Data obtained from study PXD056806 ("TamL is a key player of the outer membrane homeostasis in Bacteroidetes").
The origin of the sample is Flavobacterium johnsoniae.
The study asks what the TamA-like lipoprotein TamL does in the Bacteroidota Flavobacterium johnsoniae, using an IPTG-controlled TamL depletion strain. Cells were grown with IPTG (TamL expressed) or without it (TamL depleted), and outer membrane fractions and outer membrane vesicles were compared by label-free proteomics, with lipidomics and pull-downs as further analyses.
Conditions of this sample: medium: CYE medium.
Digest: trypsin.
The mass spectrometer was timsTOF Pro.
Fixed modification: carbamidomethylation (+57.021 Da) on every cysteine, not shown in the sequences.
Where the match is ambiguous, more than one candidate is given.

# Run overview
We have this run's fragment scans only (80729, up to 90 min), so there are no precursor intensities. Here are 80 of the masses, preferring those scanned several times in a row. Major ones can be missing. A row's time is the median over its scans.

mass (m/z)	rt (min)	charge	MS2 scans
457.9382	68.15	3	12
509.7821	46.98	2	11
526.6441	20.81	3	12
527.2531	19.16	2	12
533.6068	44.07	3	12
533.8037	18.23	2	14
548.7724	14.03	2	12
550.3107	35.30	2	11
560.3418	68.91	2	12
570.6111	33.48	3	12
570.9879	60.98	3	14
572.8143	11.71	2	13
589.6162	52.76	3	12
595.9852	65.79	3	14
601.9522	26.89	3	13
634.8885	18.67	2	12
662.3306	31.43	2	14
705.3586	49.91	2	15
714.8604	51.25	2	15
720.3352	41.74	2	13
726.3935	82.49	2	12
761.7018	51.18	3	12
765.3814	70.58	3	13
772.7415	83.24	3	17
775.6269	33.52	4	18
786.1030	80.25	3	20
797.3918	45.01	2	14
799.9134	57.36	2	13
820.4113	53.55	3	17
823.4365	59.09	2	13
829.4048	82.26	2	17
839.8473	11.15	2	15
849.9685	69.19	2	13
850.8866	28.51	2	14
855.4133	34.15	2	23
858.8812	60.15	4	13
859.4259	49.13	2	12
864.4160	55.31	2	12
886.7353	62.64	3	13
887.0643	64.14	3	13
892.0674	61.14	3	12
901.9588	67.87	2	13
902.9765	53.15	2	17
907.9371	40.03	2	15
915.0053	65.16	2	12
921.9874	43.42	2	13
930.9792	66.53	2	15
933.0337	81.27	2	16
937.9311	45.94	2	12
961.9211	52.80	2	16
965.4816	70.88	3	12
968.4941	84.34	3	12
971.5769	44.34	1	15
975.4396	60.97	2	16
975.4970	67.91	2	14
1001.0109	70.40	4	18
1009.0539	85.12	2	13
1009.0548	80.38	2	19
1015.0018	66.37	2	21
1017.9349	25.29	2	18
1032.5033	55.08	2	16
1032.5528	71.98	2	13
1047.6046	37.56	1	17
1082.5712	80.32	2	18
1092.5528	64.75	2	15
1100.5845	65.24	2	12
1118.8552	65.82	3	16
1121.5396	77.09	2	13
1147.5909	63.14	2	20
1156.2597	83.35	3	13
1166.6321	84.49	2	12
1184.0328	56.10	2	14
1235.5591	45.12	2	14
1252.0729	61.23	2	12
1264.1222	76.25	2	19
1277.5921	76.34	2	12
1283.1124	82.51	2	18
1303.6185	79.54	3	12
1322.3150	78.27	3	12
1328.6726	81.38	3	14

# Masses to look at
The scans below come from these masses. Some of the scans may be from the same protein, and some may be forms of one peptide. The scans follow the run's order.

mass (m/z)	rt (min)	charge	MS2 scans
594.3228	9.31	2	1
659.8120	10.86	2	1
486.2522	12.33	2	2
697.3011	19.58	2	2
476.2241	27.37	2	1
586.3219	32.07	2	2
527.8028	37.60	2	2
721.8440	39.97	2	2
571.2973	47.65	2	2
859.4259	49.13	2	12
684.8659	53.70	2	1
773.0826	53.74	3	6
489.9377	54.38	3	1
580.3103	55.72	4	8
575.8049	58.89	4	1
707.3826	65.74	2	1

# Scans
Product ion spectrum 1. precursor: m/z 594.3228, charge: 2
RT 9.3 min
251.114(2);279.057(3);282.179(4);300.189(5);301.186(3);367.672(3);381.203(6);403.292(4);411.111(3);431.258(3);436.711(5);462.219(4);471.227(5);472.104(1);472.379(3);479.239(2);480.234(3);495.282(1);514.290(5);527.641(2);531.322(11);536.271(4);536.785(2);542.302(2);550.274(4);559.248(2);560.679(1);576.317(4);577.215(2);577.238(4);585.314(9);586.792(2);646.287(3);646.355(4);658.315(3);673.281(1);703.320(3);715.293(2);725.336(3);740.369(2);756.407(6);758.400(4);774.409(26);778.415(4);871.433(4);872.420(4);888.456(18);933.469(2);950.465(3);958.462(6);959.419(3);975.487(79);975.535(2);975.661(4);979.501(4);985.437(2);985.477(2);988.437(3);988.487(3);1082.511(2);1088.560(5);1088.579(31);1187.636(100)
Annotated peaks: {"531.322": "y4", "646.355": "y5 +D", "774.409": "y6 +Q", "888.456": "y7 +N", "975.487": "y8 +S", "1088.579": "y9 +L", "300.189": "b3 +VLS", "542.302": "b5 +NQ", "514.290": "y4-NH3", "756.407": "y6-H2O", "871.433": "y7-NH3", "958.462": "y8-NH3", "479.239": "y8-H2O^2", "536.271": "y9-NH3^2", "282.179": "b3-H2O", "585.314": "parent-H2O^2", "1187.636": "parent"}
Candidates:
  VLSNQDEVKR, confident
Protein: Trigger factor, N-terminal domain protein (Fjoh_1701, A5FJ86)

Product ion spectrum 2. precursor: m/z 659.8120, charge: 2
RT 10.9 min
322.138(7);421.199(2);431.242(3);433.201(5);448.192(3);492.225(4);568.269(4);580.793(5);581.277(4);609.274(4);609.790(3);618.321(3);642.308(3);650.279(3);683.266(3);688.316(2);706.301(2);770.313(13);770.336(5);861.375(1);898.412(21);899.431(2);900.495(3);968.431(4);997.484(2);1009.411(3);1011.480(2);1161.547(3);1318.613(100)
Annotated peaks: {"568.269": "y4", "770.313": "y6 +SD", "898.412": "y7 +K", "997.484": "y8 +V", "322.138": "b3 +TGY", "618.321": "b6-H2O", "1318.613": "parent"}
Candidates:
  TGYVKSDEEYK, probable
Protein: Uncharacterized protein (SAMN05444388_110120, A0A1M5SST7)

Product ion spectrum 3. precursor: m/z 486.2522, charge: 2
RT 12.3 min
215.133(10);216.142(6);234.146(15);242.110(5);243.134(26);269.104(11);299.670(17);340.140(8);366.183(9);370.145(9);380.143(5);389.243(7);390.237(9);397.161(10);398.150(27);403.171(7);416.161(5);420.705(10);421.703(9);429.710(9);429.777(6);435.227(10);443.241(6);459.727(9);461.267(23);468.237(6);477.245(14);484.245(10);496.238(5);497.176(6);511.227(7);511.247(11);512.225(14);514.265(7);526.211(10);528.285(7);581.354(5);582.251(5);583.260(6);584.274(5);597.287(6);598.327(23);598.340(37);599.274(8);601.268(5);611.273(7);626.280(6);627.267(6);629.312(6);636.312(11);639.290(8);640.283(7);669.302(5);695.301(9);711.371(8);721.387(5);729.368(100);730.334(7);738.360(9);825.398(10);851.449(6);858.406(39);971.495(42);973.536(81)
Annotated peaks: {"234.146": "y2 +SK", "390.237": "y4 +GV", "461.267": "y5 +A", "598.327": "y6 +H", "299.670": "y6^2", "729.368": "y7 +M", "858.406": "y8 +E", "429.710": "y8^2", "243.134": "b2 +IE", "511.227": "b4 +MH", "639.290": "b6 +AG", "738.360": "b7 +V", "825.398": "b8 +S", "711.371": "y7-H2O", "420.705": "y8-H2O^2", "477.245": "parent-H2O^2", "971.495": "parent", "398.150": "internal EMH"}
Candidates:
  IEMHAGVSK, confident
Protein: Putative K(+)-stimulated pyrophosphate-energized sodium pump (hppA, A5FJW6)

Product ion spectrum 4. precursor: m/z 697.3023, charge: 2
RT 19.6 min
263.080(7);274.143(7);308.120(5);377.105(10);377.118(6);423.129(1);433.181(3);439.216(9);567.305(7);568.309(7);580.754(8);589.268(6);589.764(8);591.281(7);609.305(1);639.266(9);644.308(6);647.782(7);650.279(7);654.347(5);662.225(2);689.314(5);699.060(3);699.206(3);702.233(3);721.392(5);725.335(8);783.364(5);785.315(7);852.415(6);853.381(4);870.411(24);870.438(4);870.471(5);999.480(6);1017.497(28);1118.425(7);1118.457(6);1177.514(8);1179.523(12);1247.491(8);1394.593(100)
Annotated peaks: {"439.216": "y3 +YEK", "567.305": "y4 +K", "654.347": "y5 +S", "870.411": "y7 +DT", "1017.497": "y8 +F", "1177.514": "y9 +C", "589.268": "y9^2", "377.118": "b3 +TDC", "1118.457": "b9", "1247.491": "b10 +E", "852.415": "y7-H2O", "853.381": "y7-NH3", "999.480": "y8-H2O", "580.754": "y9-NH3^2", "589.764": "y9^2 isotope"}
Candidates:
  TDCFDTSKYEK, confident
Protein: Putative K(+)-stimulated pyrophosphate-energized sodium pump (hppA, A5FJW6)

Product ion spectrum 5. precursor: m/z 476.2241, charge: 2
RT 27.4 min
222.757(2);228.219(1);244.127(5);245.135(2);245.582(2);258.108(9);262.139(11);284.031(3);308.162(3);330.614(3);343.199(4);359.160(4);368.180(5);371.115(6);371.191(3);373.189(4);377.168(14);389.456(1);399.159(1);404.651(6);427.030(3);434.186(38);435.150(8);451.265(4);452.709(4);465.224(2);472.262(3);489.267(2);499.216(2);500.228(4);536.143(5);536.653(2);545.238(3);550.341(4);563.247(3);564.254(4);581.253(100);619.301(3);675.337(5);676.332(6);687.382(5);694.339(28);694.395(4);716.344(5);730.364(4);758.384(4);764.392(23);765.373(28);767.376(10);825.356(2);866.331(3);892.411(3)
Annotated peaks: {"262.139": "y2 +DK", "377.168": "y3 +D", "434.186": "y4 +G", "581.253": "y5 +F", "694.339": "y6 +I", "765.373": "y7 +A", "258.108": "b3 +GEA", "371.191": "b4 +I", "244.127": "y2-H2O", "563.247": "y5-H2O", "676.332": "y6-H2O", "343.199": "a4", "435.150": "internal FGDD"}
Candidates:
  GEAIFGDDK, confident
Protein: Small ribosomal subunit protein uS4 (rpsD, A5FN16)

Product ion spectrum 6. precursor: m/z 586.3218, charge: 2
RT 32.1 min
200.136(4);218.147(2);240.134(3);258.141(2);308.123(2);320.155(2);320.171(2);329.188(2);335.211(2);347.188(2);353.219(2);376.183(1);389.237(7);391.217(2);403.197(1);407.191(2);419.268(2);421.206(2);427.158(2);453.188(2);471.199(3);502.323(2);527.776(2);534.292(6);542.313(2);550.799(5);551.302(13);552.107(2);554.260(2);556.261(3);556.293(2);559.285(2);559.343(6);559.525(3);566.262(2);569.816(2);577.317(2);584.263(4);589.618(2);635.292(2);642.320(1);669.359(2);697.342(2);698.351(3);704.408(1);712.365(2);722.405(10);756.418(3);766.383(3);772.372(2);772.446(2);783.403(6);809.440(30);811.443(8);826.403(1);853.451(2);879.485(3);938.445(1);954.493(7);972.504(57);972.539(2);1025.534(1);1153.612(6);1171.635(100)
Annotated peaks: {"389.237": "y3 +LEK", "502.323": "y4 +I", "559.343": "y5 +G", "722.405": "y6 +Y", "809.440": "y7 +S", "972.504": "y8 +Y", "550.799": "y9^2 +K", "200.136": "b2 +AK", "783.403": "b7", "1025.534": "b9 +LE", "258.141": "y2-H2O", "542.313": "y5-NH3", "954.493": "y8-H2O", "766.383": "b7-NH3", "335.211": "a3", "577.317": "parent-H2O^2", "1171.635": "parent", "308.123": "internal SYG", "421.206": "internal SYGI"}
Candidates:
  AKYSYGILEK, confident
Protein: Small ribosomal subunit protein uS4 (rpsD, A5FN16)

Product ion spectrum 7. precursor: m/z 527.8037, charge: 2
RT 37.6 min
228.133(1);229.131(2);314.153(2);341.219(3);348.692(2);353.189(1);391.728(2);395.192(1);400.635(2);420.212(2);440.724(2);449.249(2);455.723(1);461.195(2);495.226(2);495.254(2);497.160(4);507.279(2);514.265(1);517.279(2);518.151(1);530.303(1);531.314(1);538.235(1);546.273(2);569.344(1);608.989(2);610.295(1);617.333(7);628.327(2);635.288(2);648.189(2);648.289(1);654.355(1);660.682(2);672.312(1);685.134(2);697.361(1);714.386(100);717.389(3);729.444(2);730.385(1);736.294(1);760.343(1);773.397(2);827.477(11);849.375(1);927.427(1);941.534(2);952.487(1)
Annotated peaks: {"530.303": "y4", "617.333": "y5 +S", "714.386": "y6 +P", "827.477": "y7 +I", "941.534": "y8 +N", "228.133": "b2 +LN", "341.219": "b3 +I", "697.361": "y6-NH3", "348.692": "y6-H2O^2"}
Candidates:
  LNIPSQNIR, confident
Protein: Uncharacterized protein (SAMN05444388_110120, A0A1M5SST7)

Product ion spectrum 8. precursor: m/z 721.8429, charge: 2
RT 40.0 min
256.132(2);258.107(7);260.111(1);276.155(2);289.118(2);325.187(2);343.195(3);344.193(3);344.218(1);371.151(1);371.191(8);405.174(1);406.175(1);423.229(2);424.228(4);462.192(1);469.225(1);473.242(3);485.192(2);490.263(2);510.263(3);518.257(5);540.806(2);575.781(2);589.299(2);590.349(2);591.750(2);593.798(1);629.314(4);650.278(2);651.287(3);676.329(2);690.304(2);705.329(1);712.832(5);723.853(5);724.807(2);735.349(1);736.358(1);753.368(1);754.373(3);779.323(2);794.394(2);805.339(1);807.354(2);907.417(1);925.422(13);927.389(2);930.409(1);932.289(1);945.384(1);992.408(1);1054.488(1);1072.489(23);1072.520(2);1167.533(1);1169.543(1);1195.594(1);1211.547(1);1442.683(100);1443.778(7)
Compared with scan 5, this peptide measures about 491.24 Da heavier. Recurring here: scan 5's b3 and b4. Shifted by that mass: scan 5's y2 to 753.368 (y6 here), y4 to 925.422 (y8 here), y5 to 1072.489 (y9 here).
Annotated peaks: {"276.155": "y2 +EK", "423.229": "y3 +F", "510.263": "y4 +S", "753.368": "y6 +DK", "925.422": "y8 +GD", "1072.489": "y9 +F", "258.107": "b3 +GEA", "371.191": "b4 +I", "518.257": "b5 +F", "690.304": "b7 +GD", "805.339": "b8 +D", "1167.533": "b11 +KSF", "736.358": "y6-NH3", "907.417": "y8-H2O", "1054.488": "y9-H2O", "343.195": "a4", "490.263": "a5", "712.832": "parent-H2O^2"}
Candidates:
  GEAIFGDDKSFEK, confident
Protein: Small ribosomal subunit protein uS4 (rpsD, A5FN16)

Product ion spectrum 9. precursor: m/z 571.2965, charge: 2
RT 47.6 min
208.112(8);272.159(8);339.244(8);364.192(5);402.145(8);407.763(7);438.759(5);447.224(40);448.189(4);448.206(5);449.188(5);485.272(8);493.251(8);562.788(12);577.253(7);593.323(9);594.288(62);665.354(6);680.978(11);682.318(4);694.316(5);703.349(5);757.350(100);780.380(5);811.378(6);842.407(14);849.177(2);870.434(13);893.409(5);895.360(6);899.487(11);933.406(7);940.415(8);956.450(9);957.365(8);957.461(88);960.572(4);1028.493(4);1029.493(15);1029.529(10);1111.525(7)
Annotated peaks: {"447.224": "y4", "594.288": "y5 +F", "757.350": "y6 +Y", "870.434": "y7 +I", "957.461": "y8 +S", "1028.493": "y9 +A", "272.159": "b3 +IAS", "577.253": "y5-NH3", "562.788": "parent-NH3^2"}
Candidates:
  IASIYFGNEK, confident
Protein: Uncharacterized protein (SAMN05444388_110120, A0A1M5SST7)

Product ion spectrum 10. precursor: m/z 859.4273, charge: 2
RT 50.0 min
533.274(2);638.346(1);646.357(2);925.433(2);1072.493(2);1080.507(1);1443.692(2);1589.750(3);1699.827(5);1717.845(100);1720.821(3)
Compared with scan 8, the neutral mass is about 275.17 Da heavier. The peaks in common include that scan's y8 and y9. Shifted by that mass: that scan's b3 to 533.274 (b5 here), b4 to 646.357 (b6 here), b8 to 1080.507 (b10 here).
Annotated peaks: {"638.346": "y5", "925.433": "y8 +GDD", "1072.493": "y9 +F", "1589.750": "y14", "533.274": "b5", "646.357": "b6 +I", "1080.507": "b10", "1717.845": "parent"}
Candidates:
  KFGEAIFGDDKSFEK, probable
Protein: Small ribosomal subunit protein uS4 (rpsD, A5FN16)

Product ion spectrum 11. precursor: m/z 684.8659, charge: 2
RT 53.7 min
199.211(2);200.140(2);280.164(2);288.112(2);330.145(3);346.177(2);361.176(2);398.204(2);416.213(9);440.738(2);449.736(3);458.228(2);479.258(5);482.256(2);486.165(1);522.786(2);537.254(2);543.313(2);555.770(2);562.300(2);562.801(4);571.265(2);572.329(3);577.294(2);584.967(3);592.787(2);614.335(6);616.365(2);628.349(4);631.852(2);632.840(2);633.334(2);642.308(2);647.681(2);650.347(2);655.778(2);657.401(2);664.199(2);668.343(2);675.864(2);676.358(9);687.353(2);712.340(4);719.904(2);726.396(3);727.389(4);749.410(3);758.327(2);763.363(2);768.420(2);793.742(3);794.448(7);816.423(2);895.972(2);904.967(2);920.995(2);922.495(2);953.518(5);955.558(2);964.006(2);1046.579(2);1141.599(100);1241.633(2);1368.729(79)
Annotated peaks: {"416.213": "y4", "794.448": "y7 +HLK", "479.258": "y8^2 +Y", "1141.599": "y10 +PS", "712.340": "b6", "953.518": "b8 +LK", "398.204": "y4-H2O", "562.300": "y10-H2O^2", "200.140": "a2", "675.864": "parent-H2O^2", "676.358": "parent-NH3^2", "1368.729": "parent", "726.396": "internal PSYHLK"}
Candidates:
  NIPSYHLKPGDK, confident
Protein: Small ribosomal subunit protein uS4 (rpsD, A5FN16)

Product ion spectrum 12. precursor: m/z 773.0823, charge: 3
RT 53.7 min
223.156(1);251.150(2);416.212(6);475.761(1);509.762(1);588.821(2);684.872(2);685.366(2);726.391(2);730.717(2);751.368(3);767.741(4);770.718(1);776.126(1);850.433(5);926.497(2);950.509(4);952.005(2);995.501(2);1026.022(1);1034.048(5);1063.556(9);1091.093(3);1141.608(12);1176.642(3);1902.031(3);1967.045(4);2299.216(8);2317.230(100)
Against scan 11, the neutral mass is about 948.51 Da heavier. Shared peaks include that scan's y4 and y10. Moved by the same mass: scan 11's b8 to 1902.031 (b17 here).
Annotated peaks: {"416.212": "y4", "1141.608": "y10", "684.872": "y12^2 +NI", "1034.048": "y19^2", "251.150": "b2 +HI", "751.368": "b7", "850.433": "b8 +V", "1063.556": "b10 +VN", "1176.642": "b11 +I", "588.821": "b11^2", "1902.031": "b17", "223.156": "a2", "2317.230": "parent", "726.391": "internal PSYHLK"}
Candidates:
  HITVNGEVVNIPSYHLKPGDK, probable
Protein: Small ribosomal subunit protein uS4 (rpsD, A5FN16)

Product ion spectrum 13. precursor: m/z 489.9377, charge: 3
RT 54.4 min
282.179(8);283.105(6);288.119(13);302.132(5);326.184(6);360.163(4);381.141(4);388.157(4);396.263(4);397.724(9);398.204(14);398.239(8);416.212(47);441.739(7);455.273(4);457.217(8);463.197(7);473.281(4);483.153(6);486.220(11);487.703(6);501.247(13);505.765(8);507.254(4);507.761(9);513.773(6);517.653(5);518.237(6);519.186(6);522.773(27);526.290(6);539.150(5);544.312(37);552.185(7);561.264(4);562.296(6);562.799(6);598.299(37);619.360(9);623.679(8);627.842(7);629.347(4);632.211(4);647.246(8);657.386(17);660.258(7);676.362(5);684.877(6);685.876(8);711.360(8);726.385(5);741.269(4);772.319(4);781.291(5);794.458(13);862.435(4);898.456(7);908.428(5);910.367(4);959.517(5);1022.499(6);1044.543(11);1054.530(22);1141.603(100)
Compared with scan 11, this peptide measures about 99.07 Da heavier. The peaks in common include scan 11's y4, y7 and y10.
Annotated peaks: {"416.212": "y4", "544.312": "y5 +K", "657.386": "y6 +L", "794.458": "y7 +H", "397.724": "y7^2", "1044.543": "y9 +SY", "522.773": "y9^2", "1141.603": "y10 +P", "627.842": "y11^2 +I", "684.877": "y12^2 +N", "302.132": "y3-NH3", "398.204": "y4-H2O", "526.290": "y5-H2O", "513.773": "y9-H2O^2", "562.296": "y10-H2O^2", "562.799": "y10-NH3^2", "676.362": "y12-NH3^2", "388.157": "internal SYH", "501.247": "internal SYHL", "598.299": "internal PSYHL"}
Candidates:
  VNIPSYHLKPGDK, confident
Protein: Small ribosomal subunit protein uS4 (rpsD, A5FN16)

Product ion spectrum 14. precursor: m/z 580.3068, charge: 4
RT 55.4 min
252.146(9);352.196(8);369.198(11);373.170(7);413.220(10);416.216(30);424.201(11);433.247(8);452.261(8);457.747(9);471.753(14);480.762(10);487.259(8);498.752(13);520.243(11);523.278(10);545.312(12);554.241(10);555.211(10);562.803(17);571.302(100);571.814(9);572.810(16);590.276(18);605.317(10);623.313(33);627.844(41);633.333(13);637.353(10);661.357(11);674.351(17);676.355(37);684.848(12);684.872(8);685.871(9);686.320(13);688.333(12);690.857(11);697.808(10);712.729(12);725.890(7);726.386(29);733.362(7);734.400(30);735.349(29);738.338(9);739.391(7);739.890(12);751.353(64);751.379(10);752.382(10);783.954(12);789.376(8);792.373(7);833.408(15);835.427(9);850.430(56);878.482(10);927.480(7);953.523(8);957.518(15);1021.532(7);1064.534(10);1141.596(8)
Against scan 12, the neutral mass is about 0.97 Da heavier. Shared peaks include scan 12's y4 and y10. Moved by the same mass: scan 12's b10 to 1064.534.
Annotated peaks: {"416.216": "y4", "957.518": "y8", "1141.596": "y10 +PS", "571.302": "y10^2", "627.844": "y11^2 +I", "734.400": "y13^2 +VN", "352.196": "b3 +HIT", "623.313": "b6 +VN(+0.98)G", "1064.534": "b10", "676.355": "y12-NH3^2", "725.890": "y13-NH3^2", "833.408": "b8-H2O", "373.170": "internal TVN(+0.98)G"}
Candidates:
  HITVN(+0.98)GEVVNIPSYHLKPGDK, likely
  HITVNGEVVN(+0.98)IPSYHLKPGDK, unlikely
The fragments leave the site open.
Protein: Small ribosomal subunit protein uS4 (rpsD, A5FN16)

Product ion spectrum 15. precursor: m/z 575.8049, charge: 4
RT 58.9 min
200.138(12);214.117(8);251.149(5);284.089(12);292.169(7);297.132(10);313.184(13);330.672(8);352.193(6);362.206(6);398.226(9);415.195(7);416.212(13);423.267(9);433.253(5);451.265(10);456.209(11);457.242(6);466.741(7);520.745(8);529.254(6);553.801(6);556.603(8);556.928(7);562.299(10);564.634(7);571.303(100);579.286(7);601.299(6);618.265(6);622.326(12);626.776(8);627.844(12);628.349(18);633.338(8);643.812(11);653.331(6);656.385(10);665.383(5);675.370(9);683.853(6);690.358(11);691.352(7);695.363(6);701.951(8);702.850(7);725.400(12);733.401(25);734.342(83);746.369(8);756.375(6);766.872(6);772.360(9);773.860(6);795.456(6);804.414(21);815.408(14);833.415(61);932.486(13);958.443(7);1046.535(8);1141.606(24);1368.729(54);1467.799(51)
Annotated peaks: {"416.212": "y4", "1141.606": "y10", "571.303": "y10^2", "627.844": "y11^2 +I", "1368.729": "y12 +N", "1467.799": "y13 +V", "251.149": "b2 +HI", "352.193": "b3 +T", "451.265": "b4 +V", "734.342": "b7 +N(-17.03)GE", "833.415": "b8 +V", "932.486": "b9 +V", "466.741": "b9^2", "1046.535": "b10 +N", "562.299": "y10-H2O^2", "725.400": "y13-H2O^2", "433.253": "b4-H2O", "815.408": "b8-H2O", "214.117": "internal VN", "284.089": "internal N(-17.03)GE", "313.184": "internal VVN", "628.349": "y11^2 isotope"}
Candidates:
  HITVN(-17.03)GEVVNIPSYHLKPGDK, unlikely
Protein: Small ribosomal subunit protein uS4 (rpsD, A5FN16), if the peptide is right

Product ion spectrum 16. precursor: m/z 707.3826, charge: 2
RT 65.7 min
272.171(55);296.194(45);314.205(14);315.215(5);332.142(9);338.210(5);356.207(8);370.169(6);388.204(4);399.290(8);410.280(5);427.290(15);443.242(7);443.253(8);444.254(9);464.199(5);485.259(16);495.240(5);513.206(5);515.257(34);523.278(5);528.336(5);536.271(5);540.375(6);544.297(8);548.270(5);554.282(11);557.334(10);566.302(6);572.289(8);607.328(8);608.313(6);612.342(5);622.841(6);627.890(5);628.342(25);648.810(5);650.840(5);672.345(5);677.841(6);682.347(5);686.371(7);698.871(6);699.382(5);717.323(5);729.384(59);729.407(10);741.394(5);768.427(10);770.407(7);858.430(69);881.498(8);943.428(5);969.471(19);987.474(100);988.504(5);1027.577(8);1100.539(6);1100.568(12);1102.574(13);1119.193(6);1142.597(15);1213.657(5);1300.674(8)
Annotated peaks: {"272.171": "y2 +PR", "515.257": "y4 +QD", "628.342": "y5 +I", "729.384": "y6 +T", "858.430": "y7 +E", "987.474": "y8 +E", "1100.568": "y9 +L", "1213.657": "y10 +L", "607.328": "y10^2", "1300.674": "y11 +S", "650.840": "y11^2", "314.205": "b3 +LSL", "427.290": "b4 +L", "1027.577": "b9", "1142.597": "b10 +D", "370.169": "y3-NH3", "969.471": "y8-H2O", "296.194": "b3-H2O", "768.427": "b7-H2O", "881.498": "b8-H2O", "698.871": "parent-NH3^2", "443.253": "internal SLLE", "485.259": "internal LLEE"}
Candidates:
  LSLLEETIQDPR, confident
Protein: Uncharacterized protein (SAMN05444388_110120, A0A1M5SST7)

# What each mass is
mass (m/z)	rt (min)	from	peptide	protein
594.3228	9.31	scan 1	VLSNQDEVKR	Trigger factor, N-terminal domain protein (A5FJ86)
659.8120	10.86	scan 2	TGYVKSDEEYK	Uncharacterized protein (A0A1M5SST7)
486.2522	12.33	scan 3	IEMHAGVSK	hppA
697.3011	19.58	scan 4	TDCFDTSKYEK	hppA
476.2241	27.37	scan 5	GEAIFGDDK	rpsD
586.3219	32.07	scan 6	AKYSYGILEK	rpsD
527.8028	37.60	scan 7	LNIPSQNIR	Uncharacterized protein (A0A1M5SST7)
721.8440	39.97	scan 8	GEAIFGDDKSFEK	rpsD
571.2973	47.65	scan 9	IASIYFGNEK	Uncharacterized protein (A0A1M5SST7)
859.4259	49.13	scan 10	KFGEAIFGDDKSFEK	rpsD
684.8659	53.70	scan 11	NIPSYHLKPGDK	rpsD
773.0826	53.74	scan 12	HITVNGEVVNIPSYHLKPGDK	rpsD
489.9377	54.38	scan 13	VNIPSYHLKPGDK	rpsD
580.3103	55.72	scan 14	HITVN(+0.98)GEVVNIPSYHLKPGDK (site uncertain)	rpsD
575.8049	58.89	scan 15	HITVN(-17.03)GEVVNIPSYHLKPGDK (only a guess)	rpsD, if the peptide is right
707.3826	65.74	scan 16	LSLLEETIQDPR	Uncharacterized protein (A0A1M5SST7)

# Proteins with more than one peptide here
- Scans 2, 7, 9 and 16: 4 peptides of Uncharacterized protein (SAMN05444388_110120, A0A1M5SST7). These scans cover residues 85-93, 192-202, 294-305 and 367-376 of its 514 residues.
- Scans 3 and 4: 2 peptides of Putative K(+)-stimulated pyrophosphate-energized sodium pump (hppA, A5FJW6). These scans cover residues 741-749 and 791-801 of its 847 residues.
- Scans 5, 6, 8, 10, 11, 12, 13 and 14: 7 peptides of Small ribosomal subunit protein uS4 (rpsD, A5FN16). These scans cover residues 14-28, 58-67 and 119-139 of its 201 residues. Scan 15 may belong here too.